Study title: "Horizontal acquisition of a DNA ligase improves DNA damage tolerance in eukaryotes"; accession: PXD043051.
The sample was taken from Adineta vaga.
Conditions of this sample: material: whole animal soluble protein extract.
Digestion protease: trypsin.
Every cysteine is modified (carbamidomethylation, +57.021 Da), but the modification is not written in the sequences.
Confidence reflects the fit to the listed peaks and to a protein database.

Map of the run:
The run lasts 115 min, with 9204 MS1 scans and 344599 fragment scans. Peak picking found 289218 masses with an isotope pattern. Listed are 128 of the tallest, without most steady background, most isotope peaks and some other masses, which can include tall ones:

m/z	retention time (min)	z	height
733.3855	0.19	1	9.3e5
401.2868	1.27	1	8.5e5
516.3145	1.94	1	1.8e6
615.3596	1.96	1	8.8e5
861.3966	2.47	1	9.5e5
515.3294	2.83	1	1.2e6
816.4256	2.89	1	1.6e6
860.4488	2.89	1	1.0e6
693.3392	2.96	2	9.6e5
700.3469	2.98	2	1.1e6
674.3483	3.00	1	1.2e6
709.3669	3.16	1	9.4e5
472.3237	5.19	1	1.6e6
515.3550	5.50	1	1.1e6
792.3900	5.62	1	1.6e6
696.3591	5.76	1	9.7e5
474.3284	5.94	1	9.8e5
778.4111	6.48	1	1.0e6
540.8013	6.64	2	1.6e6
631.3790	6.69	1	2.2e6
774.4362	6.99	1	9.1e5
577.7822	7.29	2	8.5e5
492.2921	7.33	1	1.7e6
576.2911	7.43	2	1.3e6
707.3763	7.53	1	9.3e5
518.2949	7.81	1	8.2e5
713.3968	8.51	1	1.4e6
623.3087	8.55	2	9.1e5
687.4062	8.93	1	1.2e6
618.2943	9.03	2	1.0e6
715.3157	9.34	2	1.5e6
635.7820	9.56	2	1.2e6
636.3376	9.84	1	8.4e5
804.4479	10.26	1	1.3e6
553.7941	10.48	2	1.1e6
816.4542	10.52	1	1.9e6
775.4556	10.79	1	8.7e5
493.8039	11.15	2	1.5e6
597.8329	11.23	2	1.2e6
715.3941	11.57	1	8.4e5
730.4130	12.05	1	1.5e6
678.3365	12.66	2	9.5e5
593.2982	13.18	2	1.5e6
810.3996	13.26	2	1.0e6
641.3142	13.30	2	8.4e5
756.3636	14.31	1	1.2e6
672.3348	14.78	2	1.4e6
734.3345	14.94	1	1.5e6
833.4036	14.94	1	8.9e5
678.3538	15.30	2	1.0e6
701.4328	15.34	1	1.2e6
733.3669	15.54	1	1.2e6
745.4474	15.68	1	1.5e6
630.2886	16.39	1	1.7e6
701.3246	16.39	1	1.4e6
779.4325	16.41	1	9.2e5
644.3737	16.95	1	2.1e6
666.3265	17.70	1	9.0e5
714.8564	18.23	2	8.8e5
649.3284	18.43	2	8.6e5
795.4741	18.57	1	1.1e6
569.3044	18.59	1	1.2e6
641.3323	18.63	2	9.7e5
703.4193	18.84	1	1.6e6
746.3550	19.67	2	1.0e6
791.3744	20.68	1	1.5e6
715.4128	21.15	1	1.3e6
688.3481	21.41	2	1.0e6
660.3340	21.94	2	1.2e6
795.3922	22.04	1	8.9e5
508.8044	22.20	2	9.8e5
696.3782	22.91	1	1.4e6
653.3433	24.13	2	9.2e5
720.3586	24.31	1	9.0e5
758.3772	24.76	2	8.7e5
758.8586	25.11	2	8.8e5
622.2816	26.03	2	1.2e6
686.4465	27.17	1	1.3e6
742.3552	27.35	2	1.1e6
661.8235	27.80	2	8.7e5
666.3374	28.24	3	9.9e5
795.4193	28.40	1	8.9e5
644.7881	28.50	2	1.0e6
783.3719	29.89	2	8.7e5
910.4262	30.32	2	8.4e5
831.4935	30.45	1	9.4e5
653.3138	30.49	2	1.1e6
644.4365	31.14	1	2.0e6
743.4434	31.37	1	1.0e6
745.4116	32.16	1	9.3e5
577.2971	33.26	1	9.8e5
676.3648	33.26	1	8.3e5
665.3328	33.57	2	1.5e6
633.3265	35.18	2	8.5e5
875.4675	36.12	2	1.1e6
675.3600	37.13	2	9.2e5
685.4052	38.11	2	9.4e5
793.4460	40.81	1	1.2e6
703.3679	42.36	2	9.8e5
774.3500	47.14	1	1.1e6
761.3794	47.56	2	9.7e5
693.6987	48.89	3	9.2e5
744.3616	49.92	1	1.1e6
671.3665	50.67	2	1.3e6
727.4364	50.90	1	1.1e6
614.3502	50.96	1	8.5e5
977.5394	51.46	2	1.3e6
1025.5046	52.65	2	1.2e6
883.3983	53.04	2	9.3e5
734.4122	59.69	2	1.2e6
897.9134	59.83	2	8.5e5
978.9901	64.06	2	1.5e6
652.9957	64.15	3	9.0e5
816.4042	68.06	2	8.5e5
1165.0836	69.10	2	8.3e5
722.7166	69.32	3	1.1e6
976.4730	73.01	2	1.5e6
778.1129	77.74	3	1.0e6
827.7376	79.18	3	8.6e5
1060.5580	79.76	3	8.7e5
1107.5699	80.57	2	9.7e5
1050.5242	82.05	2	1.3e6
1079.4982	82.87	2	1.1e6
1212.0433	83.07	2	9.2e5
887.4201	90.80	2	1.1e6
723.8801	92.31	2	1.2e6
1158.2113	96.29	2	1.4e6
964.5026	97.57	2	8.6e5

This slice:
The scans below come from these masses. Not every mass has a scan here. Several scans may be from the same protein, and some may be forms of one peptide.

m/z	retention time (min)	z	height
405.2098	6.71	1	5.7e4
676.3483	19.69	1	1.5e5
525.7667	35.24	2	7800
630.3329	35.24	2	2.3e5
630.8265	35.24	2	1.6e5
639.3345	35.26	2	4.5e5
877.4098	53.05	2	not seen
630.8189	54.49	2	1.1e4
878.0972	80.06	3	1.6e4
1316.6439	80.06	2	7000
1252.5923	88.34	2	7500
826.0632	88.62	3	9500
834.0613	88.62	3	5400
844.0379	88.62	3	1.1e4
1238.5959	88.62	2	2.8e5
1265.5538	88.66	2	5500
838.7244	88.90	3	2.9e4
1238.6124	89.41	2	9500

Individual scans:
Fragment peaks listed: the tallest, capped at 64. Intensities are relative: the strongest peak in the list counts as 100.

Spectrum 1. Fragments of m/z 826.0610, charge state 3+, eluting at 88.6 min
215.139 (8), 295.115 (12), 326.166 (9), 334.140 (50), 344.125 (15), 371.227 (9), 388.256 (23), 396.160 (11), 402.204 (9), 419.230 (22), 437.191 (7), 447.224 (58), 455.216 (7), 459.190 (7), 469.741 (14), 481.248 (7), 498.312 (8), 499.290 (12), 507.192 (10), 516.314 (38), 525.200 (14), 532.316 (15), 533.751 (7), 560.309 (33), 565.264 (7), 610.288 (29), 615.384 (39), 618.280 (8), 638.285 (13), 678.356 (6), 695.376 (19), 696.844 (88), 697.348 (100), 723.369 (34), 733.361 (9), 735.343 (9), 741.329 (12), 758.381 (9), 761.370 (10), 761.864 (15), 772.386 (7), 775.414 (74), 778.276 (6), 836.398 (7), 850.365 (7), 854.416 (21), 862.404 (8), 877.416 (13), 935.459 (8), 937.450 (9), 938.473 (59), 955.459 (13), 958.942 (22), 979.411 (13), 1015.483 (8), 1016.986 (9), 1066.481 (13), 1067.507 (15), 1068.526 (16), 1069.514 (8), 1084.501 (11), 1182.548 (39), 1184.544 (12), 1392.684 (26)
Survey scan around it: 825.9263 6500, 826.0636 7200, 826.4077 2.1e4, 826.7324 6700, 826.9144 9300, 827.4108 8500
Fragment annotation: 388.256 [y3 +QLK] | 516.314 [y4 +Q] | 615.384 [y5 +V] | 775.414 [y6 +C] | 938.473 [y7 +Y] | 469.741 [y7++] | 1182.548 [y9 +DE] | 1392.684 [y11 +PI] | 696.844 [y11++] | 761.370 [y12++ +E] | 877.416 [y14++ +MT] | 958.942 [y15++ +Y] | 1015.483 [y16++ +I] | 334.140 [b3 +GFE] | 447.224 [b4 +I] | 560.309 [b5 +I] | 723.369 [b6 +Y] | 854.416 [b7 +M] | 955.459 [b8 +T] | 1084.501 [b9 +E] | 371.227 [y3-NH3] | 499.290 [y4-NH3] | 758.381 [y6-NH3] | 836.398 [b7-H2O] | 937.450 [b8-H2O] | 419.230 [a4] | 532.316 [a5] | 695.376 [a6] | 396.160 [internal-YMT] | 455.216 [internal-EPID] | 459.190 [internal-MTEP] | 525.200 [internal-YMTE] | 618.280 [internal-PIDEY] | 697.348 [y11++ isotope]
Ranking:
* GFEIIYMTEPIDEYCVQQLK [0.99]

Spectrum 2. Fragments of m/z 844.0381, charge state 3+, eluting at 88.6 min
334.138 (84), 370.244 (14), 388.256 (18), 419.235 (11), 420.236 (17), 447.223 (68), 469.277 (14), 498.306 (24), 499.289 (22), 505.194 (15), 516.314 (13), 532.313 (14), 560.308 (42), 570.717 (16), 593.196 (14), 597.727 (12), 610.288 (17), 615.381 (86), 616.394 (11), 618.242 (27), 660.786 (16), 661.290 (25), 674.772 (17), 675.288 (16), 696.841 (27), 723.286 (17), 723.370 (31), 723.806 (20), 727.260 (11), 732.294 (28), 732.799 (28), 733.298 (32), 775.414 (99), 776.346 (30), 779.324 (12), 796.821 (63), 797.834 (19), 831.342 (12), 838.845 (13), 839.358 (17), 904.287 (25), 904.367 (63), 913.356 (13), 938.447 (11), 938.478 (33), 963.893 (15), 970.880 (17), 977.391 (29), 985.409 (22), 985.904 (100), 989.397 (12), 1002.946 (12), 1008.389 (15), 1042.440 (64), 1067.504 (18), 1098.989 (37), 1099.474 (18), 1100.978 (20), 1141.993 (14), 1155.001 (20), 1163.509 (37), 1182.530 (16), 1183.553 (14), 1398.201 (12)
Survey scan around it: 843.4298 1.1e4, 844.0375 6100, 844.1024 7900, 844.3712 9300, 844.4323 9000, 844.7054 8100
Compared with scan 1, this peptide measures about 53.93 Da heavier. Shared peaks include that scan's b6, y3, y4, y5, y6, y7, y9 and y11++. Shifted by that mass, divided by the ion's charge: that scan's y14++ to 904.367, y15++ to 985.904, y16++ to 1042.440.
Fragment annotation: 388.256 [y3 +QLK] | 516.314 [y4 +Q] | 615.381 [y5 +V] | 775.414 [y6 +C] | 938.478 [y7 +Y] | 1067.504 [y8 +E] | 1182.530 [y9 +D] | 696.841 [y11++ +PI] | 904.367 [y14++ +M(ox)TE(ca)] | 985.904 [y15++ +Y] | 1042.440 [y16++ +I] | 1098.989 [y17++ +I] | 1163.509 [y18++ +E] | 334.138 [b3 +GFE] | 447.223 [b4 +I] | 560.308 [b5 +I] | 723.370 [b6 +Y] | 370.244 [y3-H2O] | 499.289 [y4-NH3] | 977.391 [y15-NH3++] | 1155.001 [y18-NH3++] | 532.313 [a5] | 469.277 [internal-VQQL]
Ranking:
* GFEIIYM(ox)TEPIDEYCVQQLK + a calcium ion in place of two protons (+37.947 Da) (site open) [0.90]

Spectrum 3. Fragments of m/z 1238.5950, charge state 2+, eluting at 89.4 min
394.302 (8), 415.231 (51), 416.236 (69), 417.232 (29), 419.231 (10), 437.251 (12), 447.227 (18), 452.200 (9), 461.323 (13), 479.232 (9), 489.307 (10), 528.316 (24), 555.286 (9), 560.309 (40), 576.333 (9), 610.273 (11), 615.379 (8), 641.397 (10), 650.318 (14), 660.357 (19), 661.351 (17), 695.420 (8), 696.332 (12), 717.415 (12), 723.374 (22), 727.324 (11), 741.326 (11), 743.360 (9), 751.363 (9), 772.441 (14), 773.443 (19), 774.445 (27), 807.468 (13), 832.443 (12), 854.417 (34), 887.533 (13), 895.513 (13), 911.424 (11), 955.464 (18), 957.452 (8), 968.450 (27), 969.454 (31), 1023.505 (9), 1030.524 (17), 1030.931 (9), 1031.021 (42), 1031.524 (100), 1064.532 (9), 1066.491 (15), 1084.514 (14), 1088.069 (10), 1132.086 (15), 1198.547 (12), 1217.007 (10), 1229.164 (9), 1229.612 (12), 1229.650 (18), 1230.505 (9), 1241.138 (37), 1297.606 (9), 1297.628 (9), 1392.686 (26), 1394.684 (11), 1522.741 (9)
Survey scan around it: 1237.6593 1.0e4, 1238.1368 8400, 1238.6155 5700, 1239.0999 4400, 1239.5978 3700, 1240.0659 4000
Same neutral mass as scan 1, at another charge. The peaks in common include that scan's b4, b5, b6, b7, b8, b9, y5 and y11.
Fragment annotation: 615.379 [y5] | 1392.686 [y11] | 447.227 [b4] | 560.309 [b5 +I] | 723.374 [b6 +Y] | 854.417 [b7 +M] | 955.464 [b8 +T] | 1084.514 [b9 +E] | 1066.491 [b9-H2O] | 419.231 [a4]
Ranking:
* GFEIIYMTEPIDEYCVQQLK [0.90]

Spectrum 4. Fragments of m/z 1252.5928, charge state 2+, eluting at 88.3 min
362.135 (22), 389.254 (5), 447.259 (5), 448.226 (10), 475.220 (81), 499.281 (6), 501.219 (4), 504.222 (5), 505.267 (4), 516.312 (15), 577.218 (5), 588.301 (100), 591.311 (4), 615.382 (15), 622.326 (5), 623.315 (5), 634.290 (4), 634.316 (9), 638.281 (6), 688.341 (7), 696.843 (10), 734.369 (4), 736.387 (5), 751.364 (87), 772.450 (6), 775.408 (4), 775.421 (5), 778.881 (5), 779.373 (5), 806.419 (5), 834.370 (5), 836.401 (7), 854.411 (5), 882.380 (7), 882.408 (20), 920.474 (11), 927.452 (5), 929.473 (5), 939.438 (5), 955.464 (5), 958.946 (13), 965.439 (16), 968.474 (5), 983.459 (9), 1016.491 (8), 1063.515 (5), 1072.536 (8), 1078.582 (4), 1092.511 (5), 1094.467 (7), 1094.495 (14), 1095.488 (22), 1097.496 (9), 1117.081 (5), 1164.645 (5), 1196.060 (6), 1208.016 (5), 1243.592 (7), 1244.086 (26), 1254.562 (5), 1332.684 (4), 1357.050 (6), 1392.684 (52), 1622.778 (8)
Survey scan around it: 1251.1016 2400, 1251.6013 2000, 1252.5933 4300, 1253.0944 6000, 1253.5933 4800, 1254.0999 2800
Relative to scan 3, this peptide measures about 28.00 Da heavier. Recurring here: scan 3's y5 and y11. Shifted by that mass: scan 3's b4 to 475.220, b5 to 588.301, b6 to 751.364, b7 to 882.408, b8 to 983.459.
Fragment annotation: 516.312 [y4] | 615.382 [y5 +V] | 775.408 [y6 +C] | 1392.684 [y11] | 696.843 [y11++] | 1622.778 [y13 +TE] | 958.946 [y15++ +YM] | 362.135 [b3 +(fo)-GFE] | 475.220 [b4 +I] | 588.301 [b5 +I] | 751.364 [b6 +Y] | 882.408 [b7 +M] | 983.459 [b8 +T] | 499.281 [y4-NH3] | 688.341 [y11-NH3++] | 1063.515 [y17-NH3++] | 965.439 [b8-H2O] | 1094.495 [b9-H2O] | 854.411 [a7] | 955.464 [a8] | 1243.592 [p-H2O++] | 1244.086 [p-NH3++]
Ranking:
* (fo)-GFEIIYMTEPIDEYCVQQLK [0.90]

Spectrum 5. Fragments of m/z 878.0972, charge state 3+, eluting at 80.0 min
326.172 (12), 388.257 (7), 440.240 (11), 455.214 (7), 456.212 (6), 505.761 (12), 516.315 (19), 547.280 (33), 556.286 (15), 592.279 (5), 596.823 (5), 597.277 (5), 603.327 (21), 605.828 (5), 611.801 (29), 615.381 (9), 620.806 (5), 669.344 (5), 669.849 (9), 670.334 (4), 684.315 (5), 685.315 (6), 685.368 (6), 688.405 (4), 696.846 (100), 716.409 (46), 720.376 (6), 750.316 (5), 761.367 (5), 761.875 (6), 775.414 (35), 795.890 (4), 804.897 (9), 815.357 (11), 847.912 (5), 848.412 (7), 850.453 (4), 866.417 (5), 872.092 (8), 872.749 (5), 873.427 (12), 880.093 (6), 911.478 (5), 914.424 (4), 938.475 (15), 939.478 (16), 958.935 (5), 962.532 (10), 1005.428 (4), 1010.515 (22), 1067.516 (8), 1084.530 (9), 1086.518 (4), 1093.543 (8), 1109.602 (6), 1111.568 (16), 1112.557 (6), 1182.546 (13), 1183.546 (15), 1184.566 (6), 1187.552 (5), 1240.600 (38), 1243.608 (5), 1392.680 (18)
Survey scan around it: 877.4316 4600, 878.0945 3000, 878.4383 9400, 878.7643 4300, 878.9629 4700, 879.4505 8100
Compared with scan 3, the neutral mass is about 156.09 Da heavier. Recurring here: scan 3's y5 and y11. Shifted by that mass: that scan's b4 to 603.327 (b5 here), b5 to 716.409 (b6 here), b7 to 1010.515 (b8 here), b8 to 1111.568 (b9 here), b9 to 1240.600 (b10 here).
Fragment annotation: 388.257 [y3 +QLK] | 516.315 [y4 +Q] | 615.381 [y5 +V] | 775.414 [y6 +C] | 938.475 [y7 +Y] | 1067.516 [y8 +E] | 1182.546 [y9 +D] | 1392.680 [y11 +PI] | 696.846 [y11++] | 761.367 [y12++ +E] | 958.935 [y15++ +YMT] | 603.327 [b5] | 716.409 [b6 +I] | 440.240 [b7++ +Y] | 1010.515 [b8 +M] | 505.761 [b8++] | 1111.568 [b9 +T] | 556.286 [b9++] | 1240.600 [b10 +E] | 620.806 [b10++] | 847.912 [b14++] | 1243.608 [b20++] | 1093.543 [b9-H2O] | 547.280 [b9-H2O++] | 611.801 [b10-H2O++] | 872.092 [p-H2O+++] | 326.172 [internal-PID] | 455.214 [internal-EPID] | 761.875 [y12++ isotope] | 848.412 [b14++ isotope] | 939.478 [y7 isotope] | 1183.546 [y9 isotope]
Ranking:
* RGFEIIYMTEPIDEYCVQQLK [0.99]

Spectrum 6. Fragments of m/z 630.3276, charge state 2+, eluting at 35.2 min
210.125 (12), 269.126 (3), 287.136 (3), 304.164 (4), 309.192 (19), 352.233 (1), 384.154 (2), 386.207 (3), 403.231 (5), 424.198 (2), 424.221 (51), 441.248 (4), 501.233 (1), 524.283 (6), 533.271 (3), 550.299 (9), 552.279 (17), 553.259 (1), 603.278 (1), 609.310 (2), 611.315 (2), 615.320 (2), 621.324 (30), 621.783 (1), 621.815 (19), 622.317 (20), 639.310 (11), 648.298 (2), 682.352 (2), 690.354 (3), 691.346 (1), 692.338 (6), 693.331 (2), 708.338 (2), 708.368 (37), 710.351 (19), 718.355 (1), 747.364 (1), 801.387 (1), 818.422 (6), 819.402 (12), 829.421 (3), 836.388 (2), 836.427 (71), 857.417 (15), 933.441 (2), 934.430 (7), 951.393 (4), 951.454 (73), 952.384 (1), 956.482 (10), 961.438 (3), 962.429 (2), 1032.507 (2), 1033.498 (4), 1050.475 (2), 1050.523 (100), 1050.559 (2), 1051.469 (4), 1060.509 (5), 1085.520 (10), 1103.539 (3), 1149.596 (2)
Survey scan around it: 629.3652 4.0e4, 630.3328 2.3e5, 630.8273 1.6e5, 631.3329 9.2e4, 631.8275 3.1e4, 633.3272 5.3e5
Fragment annotation: nothing assigned
Ranking: no reliable match

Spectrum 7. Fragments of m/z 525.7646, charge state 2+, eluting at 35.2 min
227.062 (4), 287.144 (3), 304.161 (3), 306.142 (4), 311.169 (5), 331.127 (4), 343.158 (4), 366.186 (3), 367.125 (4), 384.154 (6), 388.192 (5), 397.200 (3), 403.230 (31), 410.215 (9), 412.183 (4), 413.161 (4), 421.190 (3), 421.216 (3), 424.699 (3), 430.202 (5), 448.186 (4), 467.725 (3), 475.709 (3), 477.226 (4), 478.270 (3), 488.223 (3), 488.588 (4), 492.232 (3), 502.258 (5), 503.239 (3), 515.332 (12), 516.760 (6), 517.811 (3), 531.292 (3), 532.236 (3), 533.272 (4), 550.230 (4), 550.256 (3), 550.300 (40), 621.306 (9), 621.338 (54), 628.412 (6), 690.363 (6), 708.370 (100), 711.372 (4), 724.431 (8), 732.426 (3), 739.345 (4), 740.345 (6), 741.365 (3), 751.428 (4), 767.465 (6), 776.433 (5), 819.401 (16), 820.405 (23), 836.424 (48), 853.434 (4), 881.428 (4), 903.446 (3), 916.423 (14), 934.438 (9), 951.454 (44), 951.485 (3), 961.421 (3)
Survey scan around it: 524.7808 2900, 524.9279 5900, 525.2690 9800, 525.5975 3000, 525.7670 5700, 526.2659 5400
Fragment annotation: 304.161 [y2 +ER] | 403.230 [y3 +V] | 550.300 [y4 +F] | 621.338 [y5 +A] | 311.169 [y5++] | 708.370 [y6 +S] | 836.424 [y7 +Q] | 951.454 [y8 +D] | 343.158 [b3 +VDQ] | 533.272 [y4-NH3] | 690.363 [y6-H2O] | 819.401 [y7-NH3] | 934.438 [y8-NH3] | 467.725 [y8-NH3++] | 412.183 [b4-H2O] | 413.161 [b4-NH3] | 516.760 [p-H2O++] | 331.127 [internal-DQS]
Ranking:
* VDQSAFVER [0.99]

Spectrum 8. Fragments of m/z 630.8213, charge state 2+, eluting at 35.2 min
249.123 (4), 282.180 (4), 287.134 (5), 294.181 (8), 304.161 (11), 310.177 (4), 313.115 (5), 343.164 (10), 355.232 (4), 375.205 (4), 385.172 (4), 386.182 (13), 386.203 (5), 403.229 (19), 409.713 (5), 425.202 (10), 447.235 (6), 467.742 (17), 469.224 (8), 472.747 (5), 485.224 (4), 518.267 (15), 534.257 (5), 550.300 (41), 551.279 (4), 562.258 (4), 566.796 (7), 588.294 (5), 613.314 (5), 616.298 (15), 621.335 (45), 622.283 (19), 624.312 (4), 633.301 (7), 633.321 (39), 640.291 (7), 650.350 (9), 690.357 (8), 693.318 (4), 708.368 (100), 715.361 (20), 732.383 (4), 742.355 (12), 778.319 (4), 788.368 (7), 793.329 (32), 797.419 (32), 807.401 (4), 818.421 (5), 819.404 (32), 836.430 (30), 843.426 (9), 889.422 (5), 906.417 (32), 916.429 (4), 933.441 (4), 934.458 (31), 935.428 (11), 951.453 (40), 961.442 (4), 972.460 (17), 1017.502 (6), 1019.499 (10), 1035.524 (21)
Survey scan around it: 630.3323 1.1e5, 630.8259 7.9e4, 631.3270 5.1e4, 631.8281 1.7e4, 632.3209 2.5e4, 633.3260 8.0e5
Relative to scan 7, this peptide measures about 210.11 Da heavier. Shared peaks include that scan's y2, y3, y4, y5, y6, y7 and y8.
Fragment annotation: 304.161 [y2 +ER] | 403.229 [y3 +V] | 550.300 [y4 +F] | 621.335 [y5 +A] | 708.368 [y6 +S] | 836.430 [y7 +Q] | 951.453 [y8 +D] | 310.177 [b3 +(pyro)-QVV] | 425.202 [b4 +D] | 640.291 [b6 +QS] | 287.134 [y2-NH3] | 386.203 [y3-NH3] | 690.357 [y6-H2O] | 818.421 [y7-H2O] | 819.404 [y7-NH3] | 409.713 [y7-H2O++] | 933.441 [y8-H2O] | 622.283 [b6-H2O] | 693.318 [b7-H2O] | 282.180 [a3] | 343.164 [internal-VDQ]
Ranking:
* (pyro)-QVVDQSAFVER [0.90]

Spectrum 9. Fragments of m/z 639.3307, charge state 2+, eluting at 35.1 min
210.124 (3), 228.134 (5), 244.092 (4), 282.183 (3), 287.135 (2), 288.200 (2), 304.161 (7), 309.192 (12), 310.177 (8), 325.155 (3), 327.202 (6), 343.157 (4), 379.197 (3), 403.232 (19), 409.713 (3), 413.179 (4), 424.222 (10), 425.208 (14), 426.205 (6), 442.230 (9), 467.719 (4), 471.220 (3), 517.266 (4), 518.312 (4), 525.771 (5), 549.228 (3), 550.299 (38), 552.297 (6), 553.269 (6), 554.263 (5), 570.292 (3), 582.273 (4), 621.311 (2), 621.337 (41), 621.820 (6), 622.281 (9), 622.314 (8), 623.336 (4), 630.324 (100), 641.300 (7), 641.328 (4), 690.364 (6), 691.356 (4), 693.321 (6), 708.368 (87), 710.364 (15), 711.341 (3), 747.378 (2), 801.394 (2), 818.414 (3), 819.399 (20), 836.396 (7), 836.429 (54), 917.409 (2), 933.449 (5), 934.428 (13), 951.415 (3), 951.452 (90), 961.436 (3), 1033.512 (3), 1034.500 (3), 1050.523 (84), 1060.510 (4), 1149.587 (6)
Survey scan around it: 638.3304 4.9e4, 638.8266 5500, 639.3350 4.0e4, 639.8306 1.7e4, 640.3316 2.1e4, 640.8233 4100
Relative to scan 8, this peptide measures about 17.02 Da heavier. The peaks in common include that scan's y2, y3, y4, y5, y6, y7 and y8. Moved by the same mass: that scan's b3 to 327.202, b4 to 442.230.
Fragment annotation: 304.161 [y2 +ER] | 403.232 [y3 +V] | 550.299 [y4 +F] | 621.337 [y5 +A] | 708.368 [y6 +S] | 836.429 [y7 +Q] | 951.452 [y8 +D] | 1050.523 [y9 +V] | 525.771 [y9++] | 1149.587 [y10 +V] | 228.134 [b2 +QV] | 327.202 [b3 +V] | 442.230 [b4 +D] | 570.292 [b5 +Q] | 287.135 [y2-NH3] | 690.364 [y6-H2O] | 818.414 [y7-H2O] | 819.399 [y7-NH3] | 409.713 [y7-H2O++] | 933.449 [y8-H2O] | 934.428 [y8-NH3] | 467.719 [y8-NH3++] | 1033.512 [y9-NH3] | 210.124 [b2-H2O] | 309.192 [b3-H2O] | 310.177 [b3-NH3] | 424.222 [b4-H2O] | 425.208 [b4-NH3] | 553.269 [b5-NH3] | 711.341 [b7-NH3] | 630.324 [p-H2O++] | 244.092 [internal-DQ]
Ranking:
* QVVDQSAFVER [0.99]

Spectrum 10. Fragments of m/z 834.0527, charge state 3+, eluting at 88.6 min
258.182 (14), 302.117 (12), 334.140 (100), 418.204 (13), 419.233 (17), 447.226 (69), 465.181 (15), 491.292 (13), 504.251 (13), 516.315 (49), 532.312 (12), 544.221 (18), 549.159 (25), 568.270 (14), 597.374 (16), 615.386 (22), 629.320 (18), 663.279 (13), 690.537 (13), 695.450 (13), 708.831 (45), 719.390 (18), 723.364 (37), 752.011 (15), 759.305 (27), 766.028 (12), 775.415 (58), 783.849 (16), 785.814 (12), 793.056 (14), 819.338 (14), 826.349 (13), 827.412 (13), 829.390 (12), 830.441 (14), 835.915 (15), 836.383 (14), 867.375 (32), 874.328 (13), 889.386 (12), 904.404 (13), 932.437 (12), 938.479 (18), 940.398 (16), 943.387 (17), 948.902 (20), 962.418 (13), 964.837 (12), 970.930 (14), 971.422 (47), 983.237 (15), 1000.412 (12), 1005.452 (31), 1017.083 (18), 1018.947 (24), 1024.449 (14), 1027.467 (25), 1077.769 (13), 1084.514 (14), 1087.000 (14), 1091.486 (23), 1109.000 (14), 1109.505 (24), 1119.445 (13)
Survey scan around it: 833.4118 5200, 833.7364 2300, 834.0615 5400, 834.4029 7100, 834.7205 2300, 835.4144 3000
Relative to scan 3, this peptide measures about 23.96 Da heavier. The peaks in common include scan 3's b4, b6, b9 and y5.
Fragment annotation: 516.315 [y4] | 615.386 [y5 +V] | 775.415 [y6 +C] | 938.479 [y7 +Y] | 1091.486 [y8 +E(al)] | 708.831 [y11++ +PID] | 889.386 [y14++ +MTE] | 970.930 [y15++ +Y] | 1027.467 [y16++ +I] | 766.028 [y18+++ +EI] | 334.140 [b3 +GFE] | 447.226 [b4 +I] | 723.364 [b6 +IY] | 1084.514 [b9 +MTE] | 962.418 [y15-NH3++] | 1018.947 [y16-NH3++] | 419.233 [a4]
Ranking:
* GFEIIYMTEPIDEYCVQQLK with an aluminium ion in place of three protons (+23.958 Da) (unlocalised) [0.90]

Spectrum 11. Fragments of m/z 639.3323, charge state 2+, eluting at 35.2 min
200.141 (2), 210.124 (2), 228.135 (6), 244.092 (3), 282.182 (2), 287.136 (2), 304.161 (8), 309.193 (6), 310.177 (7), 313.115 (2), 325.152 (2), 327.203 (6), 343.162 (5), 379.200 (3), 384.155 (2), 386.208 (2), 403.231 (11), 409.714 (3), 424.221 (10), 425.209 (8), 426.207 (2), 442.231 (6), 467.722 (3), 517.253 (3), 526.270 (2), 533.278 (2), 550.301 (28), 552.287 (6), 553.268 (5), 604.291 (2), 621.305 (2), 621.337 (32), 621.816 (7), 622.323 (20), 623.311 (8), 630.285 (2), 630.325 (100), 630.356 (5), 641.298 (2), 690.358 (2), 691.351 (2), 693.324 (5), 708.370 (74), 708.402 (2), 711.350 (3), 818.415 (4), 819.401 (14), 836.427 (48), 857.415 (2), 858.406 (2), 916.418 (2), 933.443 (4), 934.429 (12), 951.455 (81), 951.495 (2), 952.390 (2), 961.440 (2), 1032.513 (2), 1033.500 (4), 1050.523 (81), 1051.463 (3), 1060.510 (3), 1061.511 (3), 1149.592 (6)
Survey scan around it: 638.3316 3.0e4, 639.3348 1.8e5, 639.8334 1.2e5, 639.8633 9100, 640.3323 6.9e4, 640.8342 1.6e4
Same precursor as scan 9 and at about the same time. Shared peaks include scan 9's y3, y4, y5, y6, y7, y8, y9 and y10.
Fragment annotation: 304.161 [y2 +ER] | 403.231 [y3 +V] | 550.301 [y4 +F] | 621.337 [y5 +A] | 708.370 [y6 +S] | 836.427 [y7 +Q] | 951.455 [y8 +D] | 1050.523 [y9 +V] | 1149.592 [y10 +V] | 228.135 [b2 +QV] | 327.203 [b3 +V] | 442.231 [b4 +D] | 287.136 [y2-NH3] | 386.208 [y3-NH3] | 533.278 [y4-NH3] | 690.358 [y6-H2O] | 818.415 [y7-H2O] | 819.401 [y7-NH3] | 409.714 [y7-H2O++] | 933.443 [y8-H2O] | 934.429 [y8-NH3] | 467.722 [y8-NH3++] | 1032.513 [y9-H2O] | 1033.500 [y9-NH3] | 517.253 [y9-NH3++] | 210.124 [b2-H2O] | 309.193 [b3-H2O] | 310.177 [b3-NH3] | 424.221 [b4-H2O] | 553.268 [b5-NH3] | 857.415 [b8-H2O] | 858.406 [b8-NH3] | 200.141 [a2] | 630.325 [p-H2O++] | 244.092 [internal-DQ] | 343.162 [internal-VDQ]
Ranking:
* QVVDQSAFVER [0.99]

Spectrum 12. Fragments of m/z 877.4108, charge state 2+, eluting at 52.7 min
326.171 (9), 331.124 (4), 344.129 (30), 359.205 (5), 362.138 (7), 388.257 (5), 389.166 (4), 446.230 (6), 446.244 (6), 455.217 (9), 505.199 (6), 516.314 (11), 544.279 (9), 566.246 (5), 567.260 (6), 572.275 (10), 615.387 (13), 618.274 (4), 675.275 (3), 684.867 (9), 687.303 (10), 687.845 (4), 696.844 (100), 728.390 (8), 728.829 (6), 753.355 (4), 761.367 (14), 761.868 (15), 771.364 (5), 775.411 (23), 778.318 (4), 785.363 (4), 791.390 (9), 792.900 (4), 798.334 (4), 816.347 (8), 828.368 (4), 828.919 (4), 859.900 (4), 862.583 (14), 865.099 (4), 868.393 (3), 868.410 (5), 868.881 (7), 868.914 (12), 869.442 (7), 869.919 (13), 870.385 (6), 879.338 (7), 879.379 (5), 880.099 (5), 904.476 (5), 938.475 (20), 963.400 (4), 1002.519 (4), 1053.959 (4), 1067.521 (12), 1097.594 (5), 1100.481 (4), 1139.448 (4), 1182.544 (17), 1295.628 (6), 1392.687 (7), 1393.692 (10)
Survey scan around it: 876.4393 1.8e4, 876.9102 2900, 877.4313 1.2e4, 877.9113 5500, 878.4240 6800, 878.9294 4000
Relative to scan 1, the neutral mass is about 722.35 Da lighter. Shared peaks include that scan's y4, y5, y6, y7, y9, y11, y11++ and y12++. Moved by the same mass: that scan's b9 to 362.138 (b3 here).
Fragment annotation: 388.257 [y3 +QLK] | 516.314 [y4 +Q] | 615.387 [y5 +V] | 775.411 [y6 +C] | 938.475 [y7 +Y] | 1067.521 [y8 +E] | 1182.544 [y9 +D] | 1295.628 [y10 +I] | 1392.687 [y11 +P] | 696.844 [y11++] | 761.367 [y12++ +E] | 362.138 [b3 +MTE] | 572.275 [b5 +PI] | 687.303 [b6 +D] | 816.347 [b7 +E] | 1139.448 [b9 +YC] | 687.845 [y11-H2O++] | 344.129 [b3-H2O] | 798.334 [b7-H2O] | 544.279 [a5] | 868.410 [p-H2O++] | 326.171 [internal-PID] | 455.217 [internal-EPID] | 618.274 [internal-PIDEY] | 761.868 [y12++ isotope] | 1393.692 [y11 isotope]
Ranking:
* MTEPIDEYCVQQLK [0.99]

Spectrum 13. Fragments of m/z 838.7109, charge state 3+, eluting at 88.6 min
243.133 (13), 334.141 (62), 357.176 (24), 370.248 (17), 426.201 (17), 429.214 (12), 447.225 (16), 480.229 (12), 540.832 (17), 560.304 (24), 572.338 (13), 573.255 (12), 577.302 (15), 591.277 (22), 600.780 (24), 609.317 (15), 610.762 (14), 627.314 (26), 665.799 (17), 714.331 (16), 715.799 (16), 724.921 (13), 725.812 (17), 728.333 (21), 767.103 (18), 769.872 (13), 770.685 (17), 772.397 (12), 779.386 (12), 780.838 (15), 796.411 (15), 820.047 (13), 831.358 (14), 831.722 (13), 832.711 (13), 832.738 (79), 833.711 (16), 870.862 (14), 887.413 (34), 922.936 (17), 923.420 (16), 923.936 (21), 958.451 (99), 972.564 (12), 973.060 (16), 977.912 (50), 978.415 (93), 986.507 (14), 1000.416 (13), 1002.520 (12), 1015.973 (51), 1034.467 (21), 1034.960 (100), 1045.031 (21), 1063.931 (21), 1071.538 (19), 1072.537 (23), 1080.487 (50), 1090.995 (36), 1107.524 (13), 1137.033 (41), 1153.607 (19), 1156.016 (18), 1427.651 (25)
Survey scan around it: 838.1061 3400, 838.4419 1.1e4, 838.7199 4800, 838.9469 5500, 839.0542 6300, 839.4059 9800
Fragment annotation: nothing assigned
Ranking: no peptide assigned

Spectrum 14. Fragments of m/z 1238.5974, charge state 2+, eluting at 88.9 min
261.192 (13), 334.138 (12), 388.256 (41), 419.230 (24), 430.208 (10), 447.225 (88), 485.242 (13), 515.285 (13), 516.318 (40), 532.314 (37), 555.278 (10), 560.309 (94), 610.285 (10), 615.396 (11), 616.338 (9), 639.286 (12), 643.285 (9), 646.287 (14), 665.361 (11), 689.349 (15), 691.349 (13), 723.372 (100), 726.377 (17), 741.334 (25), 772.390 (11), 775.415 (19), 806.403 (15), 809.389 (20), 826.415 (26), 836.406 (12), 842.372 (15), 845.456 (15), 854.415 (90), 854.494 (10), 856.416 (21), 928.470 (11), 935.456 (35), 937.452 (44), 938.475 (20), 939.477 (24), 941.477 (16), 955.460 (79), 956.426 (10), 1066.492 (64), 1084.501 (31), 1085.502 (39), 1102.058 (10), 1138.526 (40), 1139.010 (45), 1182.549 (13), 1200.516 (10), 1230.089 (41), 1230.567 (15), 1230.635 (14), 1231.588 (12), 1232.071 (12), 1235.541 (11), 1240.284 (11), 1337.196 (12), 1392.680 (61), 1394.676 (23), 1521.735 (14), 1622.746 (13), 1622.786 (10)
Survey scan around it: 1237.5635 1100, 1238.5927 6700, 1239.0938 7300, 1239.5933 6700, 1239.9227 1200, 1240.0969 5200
Same precursor as scan 3 and at about the same time. Recurring here: that scan's b4, b5, b6, b7, b8, b9 and y11.
Fragment annotation: 388.256 [y3 +QLK] | 516.318 [y4 +Q] | 775.415 [y6 +CV] | 938.475 [y7 +Y] | 1182.549 [y9 +DE] | 1392.680 [y11 +PI] | 1521.735 [y12 +E] | 1622.786 [y13 +T] | 334.138 [b3 +GFE] | 447.225 [b4 +I] | 560.309 [b5 +I] | 723.372 [b6 +Y] | 854.415 [b7 +M] | 955.460 [b8 +T] | 1084.501 [b9 +E] | 836.406 [b7-H2O] | 937.452 [b8-H2O] | 1066.492 [b9-H2O] | 419.230 [a4] | 532.314 [a5] | 826.415 [a7] | 1230.089 [p-NH3++] | 939.477 [y7 isotope] | 1085.502 [b9 isotope]
Ranking:
* GFEIIYMTEPIDEYCVQQLK [0.99]

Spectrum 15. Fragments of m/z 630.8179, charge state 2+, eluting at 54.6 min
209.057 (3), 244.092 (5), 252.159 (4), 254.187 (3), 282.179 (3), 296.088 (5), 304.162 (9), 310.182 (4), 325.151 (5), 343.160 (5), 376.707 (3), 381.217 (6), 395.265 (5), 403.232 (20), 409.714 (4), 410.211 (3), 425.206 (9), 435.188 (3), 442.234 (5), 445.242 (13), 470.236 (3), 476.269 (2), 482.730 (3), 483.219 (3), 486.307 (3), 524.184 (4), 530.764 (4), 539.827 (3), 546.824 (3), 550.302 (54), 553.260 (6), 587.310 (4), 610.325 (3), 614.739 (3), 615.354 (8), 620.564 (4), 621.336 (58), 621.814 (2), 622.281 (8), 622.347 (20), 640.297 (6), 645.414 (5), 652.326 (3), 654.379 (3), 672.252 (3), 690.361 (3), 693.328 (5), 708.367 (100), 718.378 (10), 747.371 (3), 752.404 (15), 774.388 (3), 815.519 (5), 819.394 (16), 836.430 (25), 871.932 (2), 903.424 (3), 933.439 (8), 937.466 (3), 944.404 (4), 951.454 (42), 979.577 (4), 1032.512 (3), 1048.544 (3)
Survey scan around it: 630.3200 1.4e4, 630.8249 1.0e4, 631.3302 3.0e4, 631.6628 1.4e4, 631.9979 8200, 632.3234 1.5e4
Same precursor as scan 8, but 19 min later. Shared peaks include scan 8's b6, y2, y3, y4, y5, y6, y7 and y8.
Fragment annotation: 304.162 [y2 +ER] | 403.232 [y3 +V] | 550.302 [y4 +F] | 621.336 [y5 +A] | 708.367 [y6 +S] | 836.430 [y7 +Q] | 951.454 [y8 +D] | 310.182 [b3 +(pyro)-QVV] | 425.206 [b4 +D] | 553.260 [b5 +Q] | 640.297 [b6 +S] | 690.361 [y6-H2O] | 819.394 [y7-NH3] | 409.714 [y7-H2O++] | 410.211 [y7-NH3++] | 933.439 [y8-H2O] | 1032.512 [y9-H2O] | 622.281 [b6-H2O] | 693.328 [b7-H2O] | 282.179 [a3] | 621.814 [p-H2O++] | 244.092 [internal-DQ] | 343.160 [internal-VDQ] | 442.234 [internal-VVDQ]
Ranking:
* (pyro)-QVVDQSAFVER [0.99]

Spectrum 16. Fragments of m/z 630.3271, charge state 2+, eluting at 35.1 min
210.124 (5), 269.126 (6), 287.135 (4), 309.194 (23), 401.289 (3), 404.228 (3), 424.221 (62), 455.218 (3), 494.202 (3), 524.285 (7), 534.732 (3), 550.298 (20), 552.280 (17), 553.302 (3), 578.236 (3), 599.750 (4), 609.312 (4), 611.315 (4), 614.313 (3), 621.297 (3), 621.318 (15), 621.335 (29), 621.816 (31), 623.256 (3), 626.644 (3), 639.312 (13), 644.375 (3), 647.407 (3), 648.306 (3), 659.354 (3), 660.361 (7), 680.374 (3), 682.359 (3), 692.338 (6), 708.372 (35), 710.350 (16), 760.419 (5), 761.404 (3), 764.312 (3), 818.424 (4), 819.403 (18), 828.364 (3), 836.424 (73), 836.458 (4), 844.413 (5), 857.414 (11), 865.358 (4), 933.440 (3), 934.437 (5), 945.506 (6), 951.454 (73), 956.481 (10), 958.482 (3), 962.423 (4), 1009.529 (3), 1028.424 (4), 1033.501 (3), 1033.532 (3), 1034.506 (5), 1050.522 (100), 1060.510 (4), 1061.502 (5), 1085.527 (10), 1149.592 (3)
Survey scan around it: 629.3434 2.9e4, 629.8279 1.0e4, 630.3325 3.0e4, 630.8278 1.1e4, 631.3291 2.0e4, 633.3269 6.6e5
Fragment annotation: nothing assigned
Ranking: no peptide assigned

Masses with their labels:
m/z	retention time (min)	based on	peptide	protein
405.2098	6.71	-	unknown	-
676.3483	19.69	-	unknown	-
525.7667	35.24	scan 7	VDQSAFVER	Hsp82 (B3G3X7)
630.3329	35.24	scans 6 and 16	unknown	-
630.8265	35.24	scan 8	(pyro)-QVVDQSAFVER	Hsp82 (B3G3X7)
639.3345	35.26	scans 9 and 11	QVVDQSAFVER	Hsp82 (B3G3X7)
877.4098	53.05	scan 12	MTEPIDEYCVQQLK	Hsp82 (B3G3X7)
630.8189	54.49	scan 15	(pyro)-QVVDQSAFVER	Hsp82 (B3G3X7)
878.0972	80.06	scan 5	RGFEIIYMTEPIDEYCVQQLK	Hsp82 (B3G3X7)
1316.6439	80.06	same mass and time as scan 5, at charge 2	RGFEIIYMTEPIDEYCVQQLK	Hsp82 (B3G3X7)
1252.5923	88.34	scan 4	(fo)-GFEIIYMTEPIDEYCVQQLK	Hsp82 (B3G3X7)
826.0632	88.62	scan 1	GFEIIYMTEPIDEYCVQQLK	Hsp82 (B3G3X7)
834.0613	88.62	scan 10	GFEIIYMTEPIDEYCVQQLK with an aluminium ion in place of three protons (+23.958 Da) (unlocalised)	Hsp82 (B3G3X7)
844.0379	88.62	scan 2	GFEIIYM(ox)TEPIDEYCVQQLK, carrying a calcium ion in place of two protons (+37.947 Da) at an undetermined site	Hsp82 (B3G3X7)
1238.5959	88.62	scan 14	GFEIIYMTEPIDEYCVQQLK	Hsp82 (B3G3X7)
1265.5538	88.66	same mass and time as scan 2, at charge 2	GFEIIYM(ox)TEPIDEYCVQQLK with a calcium ion in place of two protons (+37.947 Da); the site is not settled	Hsp82 (B3G3X7)
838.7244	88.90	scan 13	unknown	-
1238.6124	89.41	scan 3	GFEIIYMTEPIDEYCVQQLK	Hsp82 (B3G3X7)

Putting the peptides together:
- Scans 1, 2, 3, 4, 5, 7, 8, 9, 10, 11, 12, 14 and 15: 5 peptides of Hsp82 (B3G3X7, Adineta vaga). These scans cover residues 494-504 and 508-528 of its 734 residues.